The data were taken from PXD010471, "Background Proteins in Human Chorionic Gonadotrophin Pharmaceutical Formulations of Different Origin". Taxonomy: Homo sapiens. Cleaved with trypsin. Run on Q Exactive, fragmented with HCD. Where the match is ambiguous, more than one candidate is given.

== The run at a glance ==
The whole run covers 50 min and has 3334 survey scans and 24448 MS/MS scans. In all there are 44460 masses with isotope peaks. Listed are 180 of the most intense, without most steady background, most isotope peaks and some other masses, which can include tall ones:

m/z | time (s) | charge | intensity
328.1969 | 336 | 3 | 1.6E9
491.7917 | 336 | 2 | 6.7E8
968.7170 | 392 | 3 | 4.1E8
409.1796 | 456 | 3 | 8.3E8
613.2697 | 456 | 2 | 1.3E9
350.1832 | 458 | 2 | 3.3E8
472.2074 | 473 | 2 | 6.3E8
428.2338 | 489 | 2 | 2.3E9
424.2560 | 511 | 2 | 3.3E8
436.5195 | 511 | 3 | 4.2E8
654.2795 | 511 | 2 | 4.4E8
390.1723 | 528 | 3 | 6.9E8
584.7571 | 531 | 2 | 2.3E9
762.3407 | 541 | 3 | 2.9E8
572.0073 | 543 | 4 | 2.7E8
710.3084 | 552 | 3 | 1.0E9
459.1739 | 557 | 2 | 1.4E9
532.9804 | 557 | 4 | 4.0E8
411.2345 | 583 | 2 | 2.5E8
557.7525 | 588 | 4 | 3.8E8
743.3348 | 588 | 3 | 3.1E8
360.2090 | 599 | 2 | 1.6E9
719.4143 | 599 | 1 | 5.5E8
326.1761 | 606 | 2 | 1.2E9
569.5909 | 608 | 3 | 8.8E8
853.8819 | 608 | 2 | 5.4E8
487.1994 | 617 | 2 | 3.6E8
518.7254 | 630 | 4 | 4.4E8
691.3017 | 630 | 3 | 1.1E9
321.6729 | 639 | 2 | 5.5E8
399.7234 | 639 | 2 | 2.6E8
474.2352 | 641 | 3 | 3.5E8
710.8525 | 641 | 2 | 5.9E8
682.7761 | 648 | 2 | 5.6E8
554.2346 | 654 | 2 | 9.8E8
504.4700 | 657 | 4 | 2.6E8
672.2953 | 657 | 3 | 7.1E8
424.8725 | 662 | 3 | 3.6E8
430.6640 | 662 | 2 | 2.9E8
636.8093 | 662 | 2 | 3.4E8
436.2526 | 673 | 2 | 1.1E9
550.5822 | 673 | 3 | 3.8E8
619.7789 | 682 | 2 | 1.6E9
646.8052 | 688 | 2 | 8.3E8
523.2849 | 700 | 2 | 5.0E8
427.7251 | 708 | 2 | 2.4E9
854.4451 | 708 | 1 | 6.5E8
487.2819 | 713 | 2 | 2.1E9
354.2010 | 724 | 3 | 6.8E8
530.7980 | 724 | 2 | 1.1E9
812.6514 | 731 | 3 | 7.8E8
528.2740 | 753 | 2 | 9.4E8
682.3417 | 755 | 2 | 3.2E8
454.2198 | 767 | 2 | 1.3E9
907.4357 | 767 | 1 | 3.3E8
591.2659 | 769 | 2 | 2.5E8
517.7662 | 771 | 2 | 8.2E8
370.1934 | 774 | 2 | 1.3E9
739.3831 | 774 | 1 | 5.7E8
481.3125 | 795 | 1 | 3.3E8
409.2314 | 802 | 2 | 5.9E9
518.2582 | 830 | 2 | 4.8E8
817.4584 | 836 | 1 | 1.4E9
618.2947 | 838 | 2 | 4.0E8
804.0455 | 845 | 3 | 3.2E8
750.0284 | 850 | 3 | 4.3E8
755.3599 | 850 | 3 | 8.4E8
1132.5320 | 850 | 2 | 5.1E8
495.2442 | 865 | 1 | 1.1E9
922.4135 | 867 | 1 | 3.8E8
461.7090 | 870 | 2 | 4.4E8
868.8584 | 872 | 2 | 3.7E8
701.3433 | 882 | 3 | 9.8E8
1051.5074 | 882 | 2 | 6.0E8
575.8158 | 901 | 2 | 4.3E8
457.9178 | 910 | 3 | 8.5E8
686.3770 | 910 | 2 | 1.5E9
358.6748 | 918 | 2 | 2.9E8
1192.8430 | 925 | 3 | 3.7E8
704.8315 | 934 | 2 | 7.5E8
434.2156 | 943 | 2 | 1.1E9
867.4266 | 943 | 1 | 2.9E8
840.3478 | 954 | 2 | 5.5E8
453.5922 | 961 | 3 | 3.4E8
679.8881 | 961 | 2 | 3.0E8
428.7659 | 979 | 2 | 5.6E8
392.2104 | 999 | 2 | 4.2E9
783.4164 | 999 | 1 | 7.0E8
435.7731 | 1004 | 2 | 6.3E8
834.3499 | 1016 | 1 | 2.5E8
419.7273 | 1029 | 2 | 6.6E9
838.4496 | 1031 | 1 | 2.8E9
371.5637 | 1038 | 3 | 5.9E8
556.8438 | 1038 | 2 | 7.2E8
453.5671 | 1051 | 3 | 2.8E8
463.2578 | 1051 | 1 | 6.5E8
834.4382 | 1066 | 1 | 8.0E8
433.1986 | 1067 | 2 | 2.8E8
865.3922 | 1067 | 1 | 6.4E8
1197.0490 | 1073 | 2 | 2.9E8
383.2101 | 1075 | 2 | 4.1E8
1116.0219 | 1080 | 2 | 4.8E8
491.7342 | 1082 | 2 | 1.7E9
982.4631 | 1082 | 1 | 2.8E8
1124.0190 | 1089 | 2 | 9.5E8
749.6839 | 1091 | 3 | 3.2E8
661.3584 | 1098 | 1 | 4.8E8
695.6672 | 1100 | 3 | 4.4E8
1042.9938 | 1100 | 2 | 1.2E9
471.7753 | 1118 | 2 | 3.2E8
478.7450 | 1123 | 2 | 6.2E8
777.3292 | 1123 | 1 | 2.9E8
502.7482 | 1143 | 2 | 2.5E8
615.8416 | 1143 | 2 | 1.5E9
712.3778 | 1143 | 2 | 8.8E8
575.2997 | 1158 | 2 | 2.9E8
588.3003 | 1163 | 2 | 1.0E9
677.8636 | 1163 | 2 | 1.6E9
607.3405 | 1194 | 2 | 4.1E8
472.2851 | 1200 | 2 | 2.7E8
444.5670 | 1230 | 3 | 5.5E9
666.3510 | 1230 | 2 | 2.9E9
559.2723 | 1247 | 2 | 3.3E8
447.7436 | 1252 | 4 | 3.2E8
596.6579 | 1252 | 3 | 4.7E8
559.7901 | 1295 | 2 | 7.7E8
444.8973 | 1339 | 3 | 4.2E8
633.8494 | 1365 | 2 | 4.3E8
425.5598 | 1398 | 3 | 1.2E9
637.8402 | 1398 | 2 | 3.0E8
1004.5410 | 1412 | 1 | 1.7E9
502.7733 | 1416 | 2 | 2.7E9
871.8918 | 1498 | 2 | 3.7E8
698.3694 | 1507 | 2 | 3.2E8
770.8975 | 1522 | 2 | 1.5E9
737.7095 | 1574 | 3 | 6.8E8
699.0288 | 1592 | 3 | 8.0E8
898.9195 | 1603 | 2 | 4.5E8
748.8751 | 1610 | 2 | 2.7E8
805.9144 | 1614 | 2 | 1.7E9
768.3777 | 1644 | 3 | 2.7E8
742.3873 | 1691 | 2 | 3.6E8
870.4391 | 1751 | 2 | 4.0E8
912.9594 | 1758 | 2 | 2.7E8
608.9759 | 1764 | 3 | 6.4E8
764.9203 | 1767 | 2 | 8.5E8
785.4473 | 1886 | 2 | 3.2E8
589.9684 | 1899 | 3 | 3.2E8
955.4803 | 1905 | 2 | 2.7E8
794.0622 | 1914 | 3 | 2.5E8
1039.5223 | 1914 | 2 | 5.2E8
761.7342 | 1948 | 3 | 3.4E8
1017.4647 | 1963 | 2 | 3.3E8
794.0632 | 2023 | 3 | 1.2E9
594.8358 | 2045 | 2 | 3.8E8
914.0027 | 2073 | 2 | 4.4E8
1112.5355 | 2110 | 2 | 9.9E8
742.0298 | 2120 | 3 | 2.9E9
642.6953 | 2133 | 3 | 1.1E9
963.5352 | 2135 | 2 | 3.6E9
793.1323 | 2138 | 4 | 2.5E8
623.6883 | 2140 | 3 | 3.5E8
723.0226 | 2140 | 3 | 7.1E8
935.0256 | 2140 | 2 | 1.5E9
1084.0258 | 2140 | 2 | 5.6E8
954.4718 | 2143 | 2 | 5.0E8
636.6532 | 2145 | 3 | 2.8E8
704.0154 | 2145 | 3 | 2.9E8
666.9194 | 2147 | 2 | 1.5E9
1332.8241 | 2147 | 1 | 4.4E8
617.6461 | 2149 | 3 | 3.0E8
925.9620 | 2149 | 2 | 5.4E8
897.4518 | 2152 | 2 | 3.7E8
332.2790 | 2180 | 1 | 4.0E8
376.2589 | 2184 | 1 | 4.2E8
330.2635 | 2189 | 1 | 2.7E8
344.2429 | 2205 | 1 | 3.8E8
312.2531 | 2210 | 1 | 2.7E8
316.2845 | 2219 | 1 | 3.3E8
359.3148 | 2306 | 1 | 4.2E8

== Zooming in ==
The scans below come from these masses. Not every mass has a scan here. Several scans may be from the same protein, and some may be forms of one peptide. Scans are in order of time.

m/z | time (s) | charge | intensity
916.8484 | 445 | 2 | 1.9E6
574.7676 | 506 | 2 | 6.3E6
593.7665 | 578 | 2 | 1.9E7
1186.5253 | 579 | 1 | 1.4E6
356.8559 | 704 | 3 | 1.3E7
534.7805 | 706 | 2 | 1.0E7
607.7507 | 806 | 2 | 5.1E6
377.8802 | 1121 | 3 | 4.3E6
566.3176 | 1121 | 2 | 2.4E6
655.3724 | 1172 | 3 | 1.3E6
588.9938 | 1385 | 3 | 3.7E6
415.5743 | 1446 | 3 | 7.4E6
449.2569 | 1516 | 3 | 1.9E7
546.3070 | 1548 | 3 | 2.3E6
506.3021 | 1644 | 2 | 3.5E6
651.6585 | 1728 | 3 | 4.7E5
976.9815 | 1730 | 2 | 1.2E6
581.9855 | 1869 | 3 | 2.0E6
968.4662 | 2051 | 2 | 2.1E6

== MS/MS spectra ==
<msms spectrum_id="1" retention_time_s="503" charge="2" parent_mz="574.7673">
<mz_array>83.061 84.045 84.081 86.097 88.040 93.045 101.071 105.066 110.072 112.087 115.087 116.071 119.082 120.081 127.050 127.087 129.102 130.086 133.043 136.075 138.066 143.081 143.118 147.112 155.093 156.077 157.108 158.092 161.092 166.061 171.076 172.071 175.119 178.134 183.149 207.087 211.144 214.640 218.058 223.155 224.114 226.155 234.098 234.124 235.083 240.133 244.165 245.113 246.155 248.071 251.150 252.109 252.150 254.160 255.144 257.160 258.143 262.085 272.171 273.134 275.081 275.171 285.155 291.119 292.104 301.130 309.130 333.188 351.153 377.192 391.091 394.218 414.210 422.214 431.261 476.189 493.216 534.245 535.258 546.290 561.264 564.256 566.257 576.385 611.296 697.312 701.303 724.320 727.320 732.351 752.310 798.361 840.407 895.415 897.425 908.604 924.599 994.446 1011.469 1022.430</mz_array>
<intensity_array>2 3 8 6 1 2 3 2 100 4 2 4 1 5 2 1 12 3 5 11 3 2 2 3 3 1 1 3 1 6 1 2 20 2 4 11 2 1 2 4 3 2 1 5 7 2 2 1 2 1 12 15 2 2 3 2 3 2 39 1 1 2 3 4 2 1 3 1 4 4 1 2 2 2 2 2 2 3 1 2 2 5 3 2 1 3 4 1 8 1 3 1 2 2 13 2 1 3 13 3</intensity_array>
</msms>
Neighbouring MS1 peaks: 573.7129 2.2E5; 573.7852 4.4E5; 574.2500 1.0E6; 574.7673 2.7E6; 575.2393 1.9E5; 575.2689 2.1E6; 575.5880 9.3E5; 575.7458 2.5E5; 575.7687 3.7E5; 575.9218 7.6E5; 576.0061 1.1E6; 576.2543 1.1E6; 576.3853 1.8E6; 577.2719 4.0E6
Shortlist:
- HNGLYAC[Carbamidomethyl]SAR, probability 99%
Assignments: imm. L/I at 86.097, imm. H at 110.072, imm. R-17 at 112.087, imm. C(cam) at 133.043, imm. Y at 136.075, y1-18 at 157.108, y1-17 at 158.092, NG internal at 172.071, y1 at 175.119, a2 at 224.114, b2-18 at 234.098, b2-17 at 235.083, y2 at 246.155, C[Carbamidomethyl]S internal at 248.071, b2 at 252.109, NGL internal at 285.155, b3-18 at 291.119, b3-17 at 292.104, b3 at 309.130, y3 at 333.188, a4 at 394.218, b4 at 422.214, y4-17 at 476.189, y4 at 493.216, y5 at 564.256, precursor-17(2+) at 566.257, y6 at 727.320, y7 at 840.407, y8 at 897.425, y9-17 at 994.446, y9 at 1011.469

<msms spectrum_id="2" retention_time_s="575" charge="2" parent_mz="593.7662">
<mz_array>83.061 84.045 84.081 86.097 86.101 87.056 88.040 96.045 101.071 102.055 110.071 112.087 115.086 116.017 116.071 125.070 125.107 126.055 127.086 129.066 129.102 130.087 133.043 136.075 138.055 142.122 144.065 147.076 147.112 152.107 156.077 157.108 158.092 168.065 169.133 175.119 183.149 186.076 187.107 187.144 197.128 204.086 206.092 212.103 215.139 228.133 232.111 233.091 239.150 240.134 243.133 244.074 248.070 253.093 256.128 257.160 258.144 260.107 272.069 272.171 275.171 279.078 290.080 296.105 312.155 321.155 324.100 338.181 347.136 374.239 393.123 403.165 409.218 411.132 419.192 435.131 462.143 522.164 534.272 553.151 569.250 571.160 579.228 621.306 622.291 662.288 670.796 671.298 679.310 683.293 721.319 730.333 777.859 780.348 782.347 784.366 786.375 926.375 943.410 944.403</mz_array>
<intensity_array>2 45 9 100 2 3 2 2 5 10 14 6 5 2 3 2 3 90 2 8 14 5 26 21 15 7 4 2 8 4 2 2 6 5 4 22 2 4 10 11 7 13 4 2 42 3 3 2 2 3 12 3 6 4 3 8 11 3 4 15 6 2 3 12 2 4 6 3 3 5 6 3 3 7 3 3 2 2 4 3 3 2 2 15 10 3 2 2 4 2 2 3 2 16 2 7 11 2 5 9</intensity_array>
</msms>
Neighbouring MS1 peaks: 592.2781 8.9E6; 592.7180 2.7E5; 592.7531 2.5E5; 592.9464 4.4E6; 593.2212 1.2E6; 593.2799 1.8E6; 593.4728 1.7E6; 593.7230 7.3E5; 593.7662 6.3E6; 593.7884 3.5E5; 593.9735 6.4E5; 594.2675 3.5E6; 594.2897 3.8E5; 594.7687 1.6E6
Shortlist:
- LEC[Carbamidomethyl]YSC[Carbamidomethyl]VQK, probability 95%
Assignments: imm. E-18 at 84.045, imm. K-17 at 84.081, imm. L/I at 86.097, imm. Q at 101.071, imm. E at 102.055, y1-18 at 129.102, y1-17 at 130.087, imm. C(cam) at 133.043, imm. Y at 136.075, y1 at 147.112, a2 at 215.139, b2 at 243.133, y2-18 at 257.160, y2-17 at 258.144, y2 at 275.171, SC[Carbamidomethyl]V internal at 347.136, y3 at 374.239, C[Carbamidomethyl]YS-18 internal at 393.123, b3 at 403.165, C[Carbamidomethyl]YS internal at 411.132, y4 at 534.272, C[Carbamidomethyl]YSC[Carbamidomethyl] internal at 571.160, y5 at 621.306, y6 at 784.366, y7-18 at 926.375, y7 at 944.403

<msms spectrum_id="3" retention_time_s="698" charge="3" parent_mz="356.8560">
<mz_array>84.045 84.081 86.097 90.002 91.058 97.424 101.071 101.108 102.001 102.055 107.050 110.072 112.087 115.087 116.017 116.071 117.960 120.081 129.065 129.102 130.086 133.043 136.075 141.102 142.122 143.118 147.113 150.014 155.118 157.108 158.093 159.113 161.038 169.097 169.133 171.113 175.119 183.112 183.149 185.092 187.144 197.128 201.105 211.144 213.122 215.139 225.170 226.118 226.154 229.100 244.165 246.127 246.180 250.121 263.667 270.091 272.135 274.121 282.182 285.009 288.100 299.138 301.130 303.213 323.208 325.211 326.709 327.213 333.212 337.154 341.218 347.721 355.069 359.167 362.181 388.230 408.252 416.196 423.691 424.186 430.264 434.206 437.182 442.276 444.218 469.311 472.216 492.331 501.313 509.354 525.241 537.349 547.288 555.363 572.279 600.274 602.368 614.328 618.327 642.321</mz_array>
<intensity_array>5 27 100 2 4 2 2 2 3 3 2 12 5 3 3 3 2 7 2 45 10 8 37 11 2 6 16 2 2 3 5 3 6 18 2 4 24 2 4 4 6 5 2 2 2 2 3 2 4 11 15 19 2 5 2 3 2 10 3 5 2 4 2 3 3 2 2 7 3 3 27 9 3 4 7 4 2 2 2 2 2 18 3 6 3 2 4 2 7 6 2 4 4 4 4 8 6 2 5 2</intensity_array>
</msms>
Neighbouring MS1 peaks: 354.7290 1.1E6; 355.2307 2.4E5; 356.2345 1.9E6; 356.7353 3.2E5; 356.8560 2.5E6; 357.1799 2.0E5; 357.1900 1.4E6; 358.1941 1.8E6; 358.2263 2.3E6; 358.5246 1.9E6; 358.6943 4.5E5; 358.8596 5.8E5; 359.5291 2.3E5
Shortlist:
- C[Carbamidomethyl]IYYKPPK, probability 99%
Assignments: imm. K-17 at 84.081, imm. L/I at 86.097, imm. K at 101.108, y1-18 at 129.102, y1-17 at 130.086, a1 at 133.043, imm. Y at 136.075, y1 at 147.113, y3(2+) at 171.113, y2-18 at 226.154, y2 at 244.165, a2 at 246.127, b2 at 274.121, y3-18 at 323.208, y3 at 341.218, b3 at 437.182, y4 at 469.311

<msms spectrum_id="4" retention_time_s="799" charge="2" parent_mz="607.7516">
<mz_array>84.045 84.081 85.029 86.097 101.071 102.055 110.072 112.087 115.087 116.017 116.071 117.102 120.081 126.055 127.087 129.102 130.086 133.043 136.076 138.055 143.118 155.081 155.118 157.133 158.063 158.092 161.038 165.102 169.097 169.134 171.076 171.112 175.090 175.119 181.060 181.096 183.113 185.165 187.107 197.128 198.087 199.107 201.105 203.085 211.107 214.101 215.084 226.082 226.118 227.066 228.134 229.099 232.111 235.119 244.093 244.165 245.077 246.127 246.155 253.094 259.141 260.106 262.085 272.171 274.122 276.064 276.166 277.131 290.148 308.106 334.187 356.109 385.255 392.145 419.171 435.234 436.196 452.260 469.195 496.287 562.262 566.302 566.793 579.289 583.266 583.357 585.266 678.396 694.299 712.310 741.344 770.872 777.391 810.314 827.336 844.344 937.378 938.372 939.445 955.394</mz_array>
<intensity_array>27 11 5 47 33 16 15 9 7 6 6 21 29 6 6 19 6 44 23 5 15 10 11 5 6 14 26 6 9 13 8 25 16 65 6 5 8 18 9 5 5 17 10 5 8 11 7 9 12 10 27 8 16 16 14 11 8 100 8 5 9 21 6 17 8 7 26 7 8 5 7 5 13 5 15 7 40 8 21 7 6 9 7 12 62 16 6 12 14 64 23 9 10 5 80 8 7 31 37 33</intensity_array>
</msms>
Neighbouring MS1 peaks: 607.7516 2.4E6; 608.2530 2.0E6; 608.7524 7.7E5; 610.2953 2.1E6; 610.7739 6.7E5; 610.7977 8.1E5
Shortlist:
- C[Carbamidomethyl]VQDEFC[Carbamidomethyl]TR, probability 99%
Assignments: imm. E-18 at 84.045, imm. Q at 101.071, imm. E at 102.055, imm. R-17 at 112.087, imm. F at 120.081, a1 at 133.043, y1-17 at 158.092, y1 at 175.119, a2 at 232.111, y2-17 at 259.141, b2 at 260.106, y2 at 276.166, DEF internal at 392.145, y3-17 at 419.171, y3 at 436.196, y7-18(2+) at 469.195, y4 at 583.266, y5-18 at 694.299, y5 at 712.310, y6-17 at 810.314, y6 at 827.336, y7-18 at 937.378, y7-17 at 938.372, y7 at 955.394

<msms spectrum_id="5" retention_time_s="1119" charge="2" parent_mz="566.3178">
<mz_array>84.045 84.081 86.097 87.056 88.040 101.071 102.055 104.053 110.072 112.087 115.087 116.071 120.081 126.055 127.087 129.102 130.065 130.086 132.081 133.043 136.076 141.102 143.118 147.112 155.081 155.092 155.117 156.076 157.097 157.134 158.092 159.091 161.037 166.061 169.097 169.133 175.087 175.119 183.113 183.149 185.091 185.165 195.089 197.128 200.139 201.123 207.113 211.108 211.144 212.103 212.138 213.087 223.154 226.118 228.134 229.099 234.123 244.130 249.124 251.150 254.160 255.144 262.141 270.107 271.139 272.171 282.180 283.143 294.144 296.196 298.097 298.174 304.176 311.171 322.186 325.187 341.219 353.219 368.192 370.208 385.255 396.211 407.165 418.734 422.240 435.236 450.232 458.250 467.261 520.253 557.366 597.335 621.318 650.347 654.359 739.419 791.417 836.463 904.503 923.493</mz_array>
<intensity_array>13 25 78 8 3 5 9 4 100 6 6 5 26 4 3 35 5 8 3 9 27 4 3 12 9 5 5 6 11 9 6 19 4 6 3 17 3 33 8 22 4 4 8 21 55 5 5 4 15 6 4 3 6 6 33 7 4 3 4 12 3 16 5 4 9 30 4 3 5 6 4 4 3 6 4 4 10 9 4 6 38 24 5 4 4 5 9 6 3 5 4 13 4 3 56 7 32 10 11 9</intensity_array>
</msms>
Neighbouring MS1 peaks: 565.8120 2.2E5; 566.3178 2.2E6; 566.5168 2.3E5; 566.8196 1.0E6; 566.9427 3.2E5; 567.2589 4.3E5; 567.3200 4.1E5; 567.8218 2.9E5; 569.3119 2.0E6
Shortlist:
- NLLHGPDLPR, probability 99%
Assignments: imm. L/I at 86.097, a1 at 87.056, imm. D at 88.040, imm. H at 110.072, imm. R-17 at 112.087, GP-28 internal at 127.087, GP internal at 155.081, y1-17 at 158.092, y1 at 175.119, LP-28 internal at 183.149, PD-28 internal at 185.091, HG internal at 195.089, a2 at 200.139, b2-17 at 211.108, LP internal at 211.144, PD internal at 213.087, LH-28 internal at 223.154, b2 at 228.134, LH internal at 251.150, y2-18 at 254.160, y2-17 at 255.144, GPD internal at 270.107, y2 at 272.171, b3 at 341.219, y3 at 385.255, y7(2+) at 396.211, HGPD internal at 407.165, y5 at 597.335, y6 at 654.359, y7 at 791.417, y8 at 904.503

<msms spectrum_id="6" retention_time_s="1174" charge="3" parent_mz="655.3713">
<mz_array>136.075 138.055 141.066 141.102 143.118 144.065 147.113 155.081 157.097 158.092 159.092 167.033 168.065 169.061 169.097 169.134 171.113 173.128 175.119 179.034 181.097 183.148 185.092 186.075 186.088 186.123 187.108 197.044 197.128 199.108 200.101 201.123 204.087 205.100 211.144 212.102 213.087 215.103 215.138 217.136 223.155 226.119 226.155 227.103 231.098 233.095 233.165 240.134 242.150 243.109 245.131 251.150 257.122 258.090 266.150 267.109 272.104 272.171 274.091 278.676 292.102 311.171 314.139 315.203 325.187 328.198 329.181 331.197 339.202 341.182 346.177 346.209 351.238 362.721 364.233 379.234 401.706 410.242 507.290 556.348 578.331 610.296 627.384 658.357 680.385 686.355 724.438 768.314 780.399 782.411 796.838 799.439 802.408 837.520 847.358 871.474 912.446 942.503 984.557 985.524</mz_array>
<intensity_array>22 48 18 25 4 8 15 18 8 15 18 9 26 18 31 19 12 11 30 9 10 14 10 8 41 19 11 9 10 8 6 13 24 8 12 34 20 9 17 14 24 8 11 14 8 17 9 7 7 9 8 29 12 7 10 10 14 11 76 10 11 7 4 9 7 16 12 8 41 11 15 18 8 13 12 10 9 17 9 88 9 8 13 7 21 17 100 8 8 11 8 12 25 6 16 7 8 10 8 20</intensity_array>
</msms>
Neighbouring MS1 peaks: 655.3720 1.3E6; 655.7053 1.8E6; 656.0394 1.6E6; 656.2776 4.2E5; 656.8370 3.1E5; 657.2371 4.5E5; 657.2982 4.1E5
Shortlist:
- ANAGKPKDPTFIPAPIQAK, probability 99%
Assignments: y1 at 147.113, a2 at 158.092, b2-17 at 169.061, b2 at 186.088, y2-17 at 201.123, NAG internal at 243.109, b3 at 257.122, PAP internal at 266.150, y5(2+) at 278.676, b7-18(2+) at 325.187, y3-18 at 328.198, y3-17 at 329.181, PIQ internal at 339.202, PKD internal at 341.182, PTF internal at 346.177, y3 at 346.209, y7(2+) at 362.721, IPAP internal at 379.234, APIQ internal at 410.242, PAPIQ internal at 507.290, y5 at 556.348, PAPIQA internal at 578.331, y6 at 627.384, PKDPTF internal at 686.355, y7 at 724.438, b8 at 782.411, y8 at 837.520

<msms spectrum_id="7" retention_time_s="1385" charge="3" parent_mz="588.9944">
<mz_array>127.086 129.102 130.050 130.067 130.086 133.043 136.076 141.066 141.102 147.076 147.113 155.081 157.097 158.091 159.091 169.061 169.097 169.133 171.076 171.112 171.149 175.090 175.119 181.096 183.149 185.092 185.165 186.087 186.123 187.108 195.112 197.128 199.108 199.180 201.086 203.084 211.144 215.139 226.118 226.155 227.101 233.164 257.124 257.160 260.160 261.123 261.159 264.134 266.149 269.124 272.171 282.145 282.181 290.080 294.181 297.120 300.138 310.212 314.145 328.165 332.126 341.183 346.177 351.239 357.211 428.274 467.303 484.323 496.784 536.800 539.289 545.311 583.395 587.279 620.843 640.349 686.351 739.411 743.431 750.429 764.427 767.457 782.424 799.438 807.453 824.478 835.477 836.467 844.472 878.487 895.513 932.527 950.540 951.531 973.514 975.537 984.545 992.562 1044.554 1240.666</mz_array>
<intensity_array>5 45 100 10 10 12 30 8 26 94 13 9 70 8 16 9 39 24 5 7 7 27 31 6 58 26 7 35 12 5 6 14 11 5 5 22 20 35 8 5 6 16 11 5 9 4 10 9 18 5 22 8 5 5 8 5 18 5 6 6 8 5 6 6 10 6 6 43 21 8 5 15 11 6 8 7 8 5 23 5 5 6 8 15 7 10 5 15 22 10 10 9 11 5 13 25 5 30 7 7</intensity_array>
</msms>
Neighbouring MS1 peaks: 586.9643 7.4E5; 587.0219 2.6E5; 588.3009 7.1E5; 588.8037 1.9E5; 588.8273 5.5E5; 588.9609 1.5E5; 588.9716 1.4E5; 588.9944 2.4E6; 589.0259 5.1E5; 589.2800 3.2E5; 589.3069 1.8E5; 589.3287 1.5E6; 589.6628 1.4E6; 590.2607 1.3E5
Compared with scan 6, this peptide measures about 199.13 Da lighter. The peaks in common include scan 6's b2 and b3. Moved by the same mass: that scan's y3 to 147.076 (y1 here), y5 to 357.211 (y3 here).
Shortlist:
- ANAGKPKDPTFIPAPIQ, probability 99%
Assignments: y1-17 at 130.050, y1 at 147.076, a2 at 158.091, b2-17 at 169.061, b2 at 186.087, b3 at 257.124, AGK internal at 257.160, y2 at 260.160, PAP internal at 266.149, IPA internal at 282.181, b4-17 at 297.120, b4 at 314.145, PTF-18 internal at 328.165, PKD internal at 341.183, PTF internal at 346.177, y3 at 357.211, b6 at 539.289, PKDPTF internal at 686.351, b12 at 1240.666

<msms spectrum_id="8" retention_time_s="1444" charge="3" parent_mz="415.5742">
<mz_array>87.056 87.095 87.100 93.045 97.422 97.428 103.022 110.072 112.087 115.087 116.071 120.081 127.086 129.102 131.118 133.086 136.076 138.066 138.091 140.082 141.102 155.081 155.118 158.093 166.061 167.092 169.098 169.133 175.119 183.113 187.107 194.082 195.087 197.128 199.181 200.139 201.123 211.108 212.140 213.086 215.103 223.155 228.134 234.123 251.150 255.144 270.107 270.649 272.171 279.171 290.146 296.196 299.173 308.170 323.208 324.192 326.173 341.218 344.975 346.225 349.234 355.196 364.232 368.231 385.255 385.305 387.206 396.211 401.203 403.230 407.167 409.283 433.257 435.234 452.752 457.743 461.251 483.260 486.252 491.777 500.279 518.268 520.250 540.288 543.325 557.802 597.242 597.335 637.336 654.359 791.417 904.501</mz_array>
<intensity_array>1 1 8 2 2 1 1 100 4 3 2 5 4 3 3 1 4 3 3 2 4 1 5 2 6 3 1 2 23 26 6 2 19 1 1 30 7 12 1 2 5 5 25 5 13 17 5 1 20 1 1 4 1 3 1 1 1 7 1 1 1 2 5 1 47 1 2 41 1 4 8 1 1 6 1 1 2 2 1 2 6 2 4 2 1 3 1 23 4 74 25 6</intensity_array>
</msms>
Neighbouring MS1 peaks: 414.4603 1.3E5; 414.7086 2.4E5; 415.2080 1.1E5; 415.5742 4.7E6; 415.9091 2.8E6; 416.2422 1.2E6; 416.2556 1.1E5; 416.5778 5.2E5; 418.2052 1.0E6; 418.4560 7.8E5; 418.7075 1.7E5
Relative to scan 5, the neutral mass is about 113.08 Da heavier. The peaks in common include scan 5's y1, y2, y3, y5, y6, y7, y7(2+) and y8. Moved by the same mass: scan 5's b2 to 341.218 (b3 here).
Shortlist:
- LNLLHGPDLPR, probability 99%
Assignments: imm. N at 87.056, imm. H at 110.072, imm. R-17 at 112.087, GP-28 internal at 127.086, GP internal at 155.081, y1-17 at 158.093, HG-28 internal at 167.092, y1 at 175.119, HG internal at 195.087, a2 at 200.139, b2-17 at 211.108, PD internal at 213.086, LH-28 internal at 223.155, b2 at 228.134, LH internal at 251.150, y2-17 at 255.144, GPD internal at 270.107, y2 at 272.171, y5(2+) at 299.173, LHG internal at 308.170, b3-18 at 323.208, b3-17 at 324.192, PDL internal at 326.173, b3 at 341.218, LLH internal at 364.232, y3-17 at 368.231, y3 at 385.255, y7-18(2+) at 387.206, y7(2+) at 396.211, HGPD internal at 407.167, y8(2+) at 452.752, y4-17 at 483.260, y4 at 500.279, y10-17(2+) at 557.802, y5 at 597.335, y6-17 at 637.336, y6 at 654.359, y7 at 791.417, y8 at 904.501

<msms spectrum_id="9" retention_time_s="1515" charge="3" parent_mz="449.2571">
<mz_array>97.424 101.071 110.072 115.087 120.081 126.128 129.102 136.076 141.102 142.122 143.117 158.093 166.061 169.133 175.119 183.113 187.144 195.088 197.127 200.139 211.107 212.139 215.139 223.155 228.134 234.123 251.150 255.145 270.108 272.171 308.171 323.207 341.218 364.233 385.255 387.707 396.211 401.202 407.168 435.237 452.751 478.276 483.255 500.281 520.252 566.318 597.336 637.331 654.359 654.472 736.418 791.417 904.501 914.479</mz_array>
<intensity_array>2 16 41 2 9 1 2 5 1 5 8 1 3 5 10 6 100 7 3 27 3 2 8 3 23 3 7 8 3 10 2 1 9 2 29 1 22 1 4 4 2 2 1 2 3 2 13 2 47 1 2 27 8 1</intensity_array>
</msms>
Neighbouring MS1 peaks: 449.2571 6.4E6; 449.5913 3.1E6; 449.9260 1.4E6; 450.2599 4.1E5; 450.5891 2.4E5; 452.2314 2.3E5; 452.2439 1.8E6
Relative to scan 8, this peptide measures about 101.05 Da heavier. Recurring here: that scan's y3, y4, y5, y6, y7, y7(2+), y8 and y8(2+).
Shortlist:
- TLNLLHGPDLPR, probability 99%
Assignments: imm. H at 110.072, y1-17 at 158.093, y1 at 175.119, a2 at 187.144, HG internal at 195.088, b2-18 at 197.127, LN-28 internal at 200.139, b2 at 215.139, LH-28 internal at 223.155, LN internal at 228.134, LH internal at 251.150, y2-17 at 255.145, GPD internal at 270.108, y2 at 272.171, LHG internal at 308.171, LNL internal at 341.218, LLH internal at 364.233, y3 at 385.255, y7(2+) at 396.211, HGPD internal at 407.168, y8(2+) at 452.751, NLLH internal at 478.276, y4-17 at 483.255, y4 at 500.281, y10(2+) at 566.318, y5 at 597.336, y6-17 at 637.331, y6 at 654.359, y7 at 791.417, y8 at 904.501

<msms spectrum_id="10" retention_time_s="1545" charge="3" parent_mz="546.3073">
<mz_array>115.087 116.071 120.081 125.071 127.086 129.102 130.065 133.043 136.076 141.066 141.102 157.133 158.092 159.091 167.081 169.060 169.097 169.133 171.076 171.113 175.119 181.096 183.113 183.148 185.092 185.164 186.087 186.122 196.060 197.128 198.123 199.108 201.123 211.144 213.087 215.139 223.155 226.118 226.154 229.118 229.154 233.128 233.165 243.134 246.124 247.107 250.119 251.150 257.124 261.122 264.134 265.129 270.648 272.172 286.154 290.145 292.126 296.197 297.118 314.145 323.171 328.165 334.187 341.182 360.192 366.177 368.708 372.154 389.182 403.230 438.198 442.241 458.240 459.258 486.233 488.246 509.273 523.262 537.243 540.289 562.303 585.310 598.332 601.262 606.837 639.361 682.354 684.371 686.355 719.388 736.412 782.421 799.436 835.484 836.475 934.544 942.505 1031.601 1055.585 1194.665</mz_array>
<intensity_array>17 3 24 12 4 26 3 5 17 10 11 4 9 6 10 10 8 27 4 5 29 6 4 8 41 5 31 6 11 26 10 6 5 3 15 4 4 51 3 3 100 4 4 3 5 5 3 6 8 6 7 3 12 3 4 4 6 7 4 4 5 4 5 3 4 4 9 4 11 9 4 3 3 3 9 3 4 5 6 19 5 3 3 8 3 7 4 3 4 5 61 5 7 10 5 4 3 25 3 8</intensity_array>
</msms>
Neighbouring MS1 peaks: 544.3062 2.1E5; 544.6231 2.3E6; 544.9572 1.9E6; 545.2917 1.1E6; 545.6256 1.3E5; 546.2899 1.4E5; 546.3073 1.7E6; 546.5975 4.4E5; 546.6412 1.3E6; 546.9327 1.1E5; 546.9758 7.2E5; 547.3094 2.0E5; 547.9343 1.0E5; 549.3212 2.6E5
Against scan 7, this peptide measures about 128.06 Da lighter. The peaks in common include scan 7's b2, b3 and b4. Moved by the same mass: scan 7's y3 to 229.154 (y2 here).
Shortlist:
- ANAGKPKDPTFIPAPI, probability 60%
Assignments: imm. F at 120.081, a2 at 158.092, b2-17 at 169.060, b2 at 186.087, y2-18 at 211.144, y2 at 229.154, b3 at 257.124, b4-17 at 297.118, b4 at 314.145, PKD internal at 341.182, b5 at 442.241, PTFI internal at 459.258, y11(2+) at 598.332, b8 at 782.421

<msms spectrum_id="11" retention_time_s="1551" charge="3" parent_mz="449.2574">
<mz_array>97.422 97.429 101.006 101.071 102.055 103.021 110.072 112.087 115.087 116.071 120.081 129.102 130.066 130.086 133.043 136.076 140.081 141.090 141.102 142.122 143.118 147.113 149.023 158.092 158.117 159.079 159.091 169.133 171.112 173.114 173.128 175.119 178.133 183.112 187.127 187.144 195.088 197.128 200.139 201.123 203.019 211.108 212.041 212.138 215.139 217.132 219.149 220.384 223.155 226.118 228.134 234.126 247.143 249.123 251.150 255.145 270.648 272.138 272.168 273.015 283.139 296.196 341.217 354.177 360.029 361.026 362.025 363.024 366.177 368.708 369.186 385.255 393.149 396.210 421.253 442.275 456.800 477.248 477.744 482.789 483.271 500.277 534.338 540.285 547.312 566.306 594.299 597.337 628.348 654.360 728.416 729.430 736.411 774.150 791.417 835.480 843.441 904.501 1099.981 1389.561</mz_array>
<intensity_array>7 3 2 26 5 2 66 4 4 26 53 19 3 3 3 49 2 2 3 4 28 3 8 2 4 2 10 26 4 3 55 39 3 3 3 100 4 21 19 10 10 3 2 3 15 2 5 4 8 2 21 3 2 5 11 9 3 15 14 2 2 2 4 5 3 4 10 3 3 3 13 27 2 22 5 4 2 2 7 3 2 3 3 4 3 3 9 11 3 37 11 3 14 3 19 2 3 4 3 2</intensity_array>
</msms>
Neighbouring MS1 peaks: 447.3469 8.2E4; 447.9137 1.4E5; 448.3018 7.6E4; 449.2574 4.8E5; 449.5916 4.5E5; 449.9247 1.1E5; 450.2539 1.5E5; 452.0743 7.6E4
The same precursor as scan 9. The peaks in common include scan 9's y2, y3, y4, y5, y6, y7, y7(2+) and y8.
Shortlist:
- TLNLLHGPDLPR, probability 99%
Assignments: imm. H at 110.072, imm. R-17 at 112.087, y1-17 at 158.092, y1 at 175.119, a2 at 187.144, b2-18 at 197.128, b2 at 215.139, y2-17 at 255.145, y2 at 272.168, LNL internal at 341.217, y3 at 385.255, y7(2+) at 396.210, LLHG internal at 421.253, y4 at 500.277, y5 at 597.337, y6 at 654.360, y7 at 791.417, y8 at 904.501

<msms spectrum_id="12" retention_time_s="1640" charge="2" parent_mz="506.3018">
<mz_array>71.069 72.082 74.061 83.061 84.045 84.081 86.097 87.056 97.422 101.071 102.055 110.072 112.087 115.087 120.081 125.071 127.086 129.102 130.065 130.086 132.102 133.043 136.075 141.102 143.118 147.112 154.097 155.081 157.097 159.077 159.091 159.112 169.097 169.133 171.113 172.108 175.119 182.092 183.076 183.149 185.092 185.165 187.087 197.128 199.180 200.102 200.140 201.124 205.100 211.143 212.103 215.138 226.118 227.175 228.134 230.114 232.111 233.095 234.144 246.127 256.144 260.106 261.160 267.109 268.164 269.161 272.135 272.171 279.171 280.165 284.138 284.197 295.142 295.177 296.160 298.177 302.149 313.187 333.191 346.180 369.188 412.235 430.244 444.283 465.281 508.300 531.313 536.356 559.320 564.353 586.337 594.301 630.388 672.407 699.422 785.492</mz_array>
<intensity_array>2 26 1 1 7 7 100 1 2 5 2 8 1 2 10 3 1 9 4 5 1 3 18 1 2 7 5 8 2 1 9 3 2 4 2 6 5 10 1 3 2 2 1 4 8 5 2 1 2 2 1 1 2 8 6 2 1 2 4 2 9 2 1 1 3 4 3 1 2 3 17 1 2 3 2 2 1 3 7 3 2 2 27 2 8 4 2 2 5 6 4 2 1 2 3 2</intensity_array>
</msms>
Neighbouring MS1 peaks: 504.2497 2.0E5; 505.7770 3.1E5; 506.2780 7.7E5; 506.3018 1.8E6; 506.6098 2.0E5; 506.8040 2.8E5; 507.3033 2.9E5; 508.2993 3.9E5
Shortlist:
- QAILGVPWK, probability 99%
Assignments: imm. V at 72.082, imm. Q-17 at 84.045, imm. K-17 at 84.081, imm. L/I at 86.097, a1 at 101.071, y1-18 at 129.102, y1-17 at 130.086, LG-28 internal at 143.118, y1 at 147.112, GV internal at 157.097, imm. W at 159.091, VP-28 internal at 169.133, LG internal at 171.113, a2 at 172.108, b2-18 at 182.092, b2-17 at 183.076, VP internal at 197.128, IL-28 internal at 199.180, b2 at 200.102, IL internal at 227.175, PW-28 internal at 256.144, PW internal at 284.138, ILG internal at 284.197, b3-18 at 295.177, b3-17 at 296.160, b3 at 313.187, y2 at 333.191, y3-18 at 412.235, y3 at 430.244, b5-18 at 465.281, b6-18 at 564.353, y5 at 586.337, y6 at 699.422

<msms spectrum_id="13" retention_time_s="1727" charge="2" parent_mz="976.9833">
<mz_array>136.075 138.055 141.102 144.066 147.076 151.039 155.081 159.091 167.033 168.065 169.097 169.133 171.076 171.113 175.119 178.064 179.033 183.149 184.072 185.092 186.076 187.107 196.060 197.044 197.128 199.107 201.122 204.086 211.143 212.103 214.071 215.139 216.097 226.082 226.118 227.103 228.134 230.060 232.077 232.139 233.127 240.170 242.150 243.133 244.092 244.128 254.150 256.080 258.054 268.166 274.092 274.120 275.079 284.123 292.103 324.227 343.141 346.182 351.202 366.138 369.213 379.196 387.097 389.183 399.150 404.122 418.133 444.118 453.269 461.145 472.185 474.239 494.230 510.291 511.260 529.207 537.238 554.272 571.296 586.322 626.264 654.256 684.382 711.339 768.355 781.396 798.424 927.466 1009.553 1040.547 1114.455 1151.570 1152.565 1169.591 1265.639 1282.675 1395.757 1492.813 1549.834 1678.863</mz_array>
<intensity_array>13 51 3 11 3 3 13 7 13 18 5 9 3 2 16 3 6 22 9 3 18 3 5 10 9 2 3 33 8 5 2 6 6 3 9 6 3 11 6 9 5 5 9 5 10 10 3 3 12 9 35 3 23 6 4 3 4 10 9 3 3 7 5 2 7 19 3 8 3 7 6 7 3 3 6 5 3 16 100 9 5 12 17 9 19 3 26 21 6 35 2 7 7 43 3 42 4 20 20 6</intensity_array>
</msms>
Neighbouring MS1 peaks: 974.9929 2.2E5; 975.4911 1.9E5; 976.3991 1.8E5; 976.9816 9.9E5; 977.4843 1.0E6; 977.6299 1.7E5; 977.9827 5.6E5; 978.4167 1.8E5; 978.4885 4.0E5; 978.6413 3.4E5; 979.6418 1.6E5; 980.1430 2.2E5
Shortlist:
- C[Carbamidomethyl]NEGPILELENLPQNGR, probability 99%
Assignments: GP internal at 155.081, y1 at 175.119, PI-28 internal at 183.149, PI internal at 211.143, LE-28 internal at 215.139, NE-28 internal at 216.097, NE-18 internal at 226.082, PQ internal at 226.118, NL internal at 228.134, y2 at 232.139, LE internal at 243.133, NE internal at 244.092, b2-17 at 258.054, GPI internal at 268.166, b2 at 275.079, EGP internal at 284.123, PIL internal at 324.227, y3 at 346.182, b3-17 at 387.097, b3 at 404.122, b4-17 at 444.118, PILE internal at 453.269, b4 at 461.145, y4 at 474.239, y5-17 at 554.272, y5 at 571.296, b6-17 at 654.256, y6 at 684.382, y7-17 at 781.396, y7 at 798.424, y8 at 927.466, y9 at 1040.547, y10-18 at 1151.570, y10-17 at 1152.565, y10 at 1169.591, y11-17 at 1265.639, y11 at 1282.675, y12 at 1395.757, y13 at 1492.813, y14 at 1549.834, y15 at 1678.863

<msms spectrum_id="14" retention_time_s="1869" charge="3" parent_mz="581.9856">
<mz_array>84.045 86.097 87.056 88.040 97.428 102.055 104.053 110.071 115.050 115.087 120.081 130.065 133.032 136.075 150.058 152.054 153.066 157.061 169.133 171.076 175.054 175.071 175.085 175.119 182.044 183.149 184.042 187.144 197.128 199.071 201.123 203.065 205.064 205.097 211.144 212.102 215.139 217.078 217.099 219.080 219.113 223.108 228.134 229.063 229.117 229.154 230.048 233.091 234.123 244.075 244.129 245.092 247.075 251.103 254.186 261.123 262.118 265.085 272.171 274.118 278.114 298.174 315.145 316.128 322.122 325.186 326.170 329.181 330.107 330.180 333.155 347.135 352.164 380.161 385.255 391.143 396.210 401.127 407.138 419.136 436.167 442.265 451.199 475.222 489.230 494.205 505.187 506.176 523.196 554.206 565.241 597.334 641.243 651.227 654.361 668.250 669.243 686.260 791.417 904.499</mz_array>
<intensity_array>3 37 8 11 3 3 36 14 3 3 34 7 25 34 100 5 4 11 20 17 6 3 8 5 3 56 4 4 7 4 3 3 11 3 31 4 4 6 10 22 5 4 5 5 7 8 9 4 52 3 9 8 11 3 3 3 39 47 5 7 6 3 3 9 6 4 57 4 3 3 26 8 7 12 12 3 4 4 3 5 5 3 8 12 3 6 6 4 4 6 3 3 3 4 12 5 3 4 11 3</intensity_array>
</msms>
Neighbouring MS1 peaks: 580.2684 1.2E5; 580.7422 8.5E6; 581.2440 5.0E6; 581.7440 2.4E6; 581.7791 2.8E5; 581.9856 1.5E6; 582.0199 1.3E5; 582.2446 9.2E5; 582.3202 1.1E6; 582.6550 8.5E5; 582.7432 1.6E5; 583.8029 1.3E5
Compared with scan 11, this peptide measures about 398.18 Da heavier. Shared peaks include scan 11's y1, y2, y3, y5, y6, y7, y7(2+) and y8.
Shortlist:
- SDPVTLNLLHGPDLPR, probability 90%
Assignments: imm. L/I at 86.097, imm. N at 87.056, imm. D at 88.040, imm. H at 110.071, a2 at 175.071, y1 at 175.119, b2 at 203.065, y2 at 272.171, y3 at 385.255, y7(2+) at 396.210, y5 at 597.334, y6 at 654.361, y7 at 791.417, y8 at 904.499

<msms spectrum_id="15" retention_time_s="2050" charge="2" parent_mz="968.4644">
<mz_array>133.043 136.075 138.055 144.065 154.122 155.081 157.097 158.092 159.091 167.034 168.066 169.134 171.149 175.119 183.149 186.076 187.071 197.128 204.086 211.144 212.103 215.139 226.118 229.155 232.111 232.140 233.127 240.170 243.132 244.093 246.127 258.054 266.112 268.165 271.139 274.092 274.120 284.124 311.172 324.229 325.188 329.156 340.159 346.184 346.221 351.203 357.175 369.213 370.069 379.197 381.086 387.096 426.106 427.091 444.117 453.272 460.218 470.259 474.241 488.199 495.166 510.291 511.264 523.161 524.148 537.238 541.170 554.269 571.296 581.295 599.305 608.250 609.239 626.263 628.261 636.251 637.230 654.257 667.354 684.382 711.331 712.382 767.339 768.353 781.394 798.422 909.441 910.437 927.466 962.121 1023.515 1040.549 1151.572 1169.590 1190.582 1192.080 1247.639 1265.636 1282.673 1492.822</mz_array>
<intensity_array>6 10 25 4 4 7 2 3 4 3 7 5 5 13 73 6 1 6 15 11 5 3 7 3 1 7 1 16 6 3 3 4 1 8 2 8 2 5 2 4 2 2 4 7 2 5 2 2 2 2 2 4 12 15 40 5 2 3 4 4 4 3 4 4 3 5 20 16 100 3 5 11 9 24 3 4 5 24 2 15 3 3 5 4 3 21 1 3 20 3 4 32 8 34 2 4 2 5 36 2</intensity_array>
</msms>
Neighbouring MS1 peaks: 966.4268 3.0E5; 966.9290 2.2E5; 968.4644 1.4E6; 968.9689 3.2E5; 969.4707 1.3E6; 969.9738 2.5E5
Relative to scan 13, the neutral mass is about 17.04 Da lighter. The peaks in common include that scan's y5, y6, y7, y8, y9, y10, y11 and y13. Shifted by that mass: scan 13's b4 to 444.117.
Shortlist:
- C[Carbamidomethyl]N[Ammonia-loss]EGPILELENLPQNGR, probability 75%
Assignments: a1 at 133.043, GP internal at 155.081, y1-17 at 158.092, y1 at 175.119, PI-28 internal at 183.149, EG internal at 187.071, PI internal at 211.144, LE-28 internal at 215.139, PQ internal at 226.118, y2 at 232.140, LE internal at 243.132, EN internal at 244.093, b2 at 258.054, EGP-18 internal at 266.112, GPI internal at 268.165, EGP internal at 284.124, PIL internal at 324.229, NLP internal at 325.188, y3-17 at 329.156, PQN internal at 340.159, y3 at 346.184, LEN internal at 357.175, b3-17 at 370.069, b3 at 387.096, b4-18 at 426.106, b4-17 at 427.091, b4 at 444.117, PILE internal at 453.272, LENL internal at 470.259, y4 at 474.241, b5-18 at 523.161, b5-17 at 524.148, b5 at 541.170, y5-17 at 554.269, y5 at 571.296, a6 at 626.263, b6-18 at 636.251, b6-17 at 637.230, b6 at 654.257, y6-17 at 667.354, y6 at 684.382, b7 at 767.339, y7-17 at 781.394, y7 at 798.422, y8-17 at 910.437, y8 at 927.466, y9-17 at 1023.515, y9 at 1040.549, y10-18 at 1151.572, y10 at 1169.590, y11-17 at 1265.636, y11 at 1282.673, y13 at 1492.822

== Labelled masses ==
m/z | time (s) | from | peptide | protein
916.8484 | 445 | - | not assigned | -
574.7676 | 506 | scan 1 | HNGLYAC[Carbamidomethyl]SAR | PSG11
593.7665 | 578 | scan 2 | LEC[Carbamidomethyl]YSC[Carbamidomethyl]VQK | LYPD3
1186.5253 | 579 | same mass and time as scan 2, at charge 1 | LEC[Carbamidomethyl]YSC[Carbamidomethyl]VQK | LYPD3
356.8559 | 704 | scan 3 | C[Carbamidomethyl]IYYKPPK | LAIR1
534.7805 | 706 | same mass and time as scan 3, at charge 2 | C[Carbamidomethyl]IYYKPPK | LAIR1
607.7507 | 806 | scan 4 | C[Carbamidomethyl]VQDEFC[Carbamidomethyl]TR | LYPD3
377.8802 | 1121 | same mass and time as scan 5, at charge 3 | NLLHGPDLPR | PSG11 (or a close relative)
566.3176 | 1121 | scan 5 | NLLHGPDLPR | PSG11 (or a close relative)
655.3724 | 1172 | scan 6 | ANAGKPKDPTFIPAPIQAK | AGT
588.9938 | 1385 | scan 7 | ANAGKPKDPTFIPAPIQ | AGT
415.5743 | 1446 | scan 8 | LNLLHGPDLPR | PSG11 (or a close relative)
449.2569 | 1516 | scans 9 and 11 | TLNLLHGPDLPR | PSG11 (or a close relative)
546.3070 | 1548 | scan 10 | ANAGKPKDPTFIPAPI (uncertain) | AGT, if the peptide is right
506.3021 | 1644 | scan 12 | QAILGVPWK | AGT
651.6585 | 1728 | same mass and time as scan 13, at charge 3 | C[Carbamidomethyl]NEGPILELENLPQNGR | PLAUR
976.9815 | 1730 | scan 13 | C[Carbamidomethyl]NEGPILELENLPQNGR | PLAUR
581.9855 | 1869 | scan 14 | SDPVTLNLLHGPDLPR | PSG11 (or a close relative)
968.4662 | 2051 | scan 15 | C[Carbamidomethyl]N[Ammonia-loss]EGPILELENLPQNGR (uncertain) | PLAUR, if the peptide is right

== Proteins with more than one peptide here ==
- Scans 1, 5, 8, 9, 11 and 14: 5 peptides of Pregnancy-specific beta-1-glycoprotein 11 (PSG11, Q9UQ72). These scans cover residues 228-243 and 295-304 of its 335 residues. 4 of the peptides could also come from a close relative.
- Scans 2 and 4: 2 peptides of Ly6/PLAUR domain-containing protein 3 (LYPD3, O95274). These scans cover residues 31-39 and 193-201 of its 346 residues.
- Scans 6, 7 and 12: 3 peptides of Angiotensinogen (AGT, P01019). These scans cover residues 48-66 and 150-158 of its 476 residues. Scan 10 may belong here too.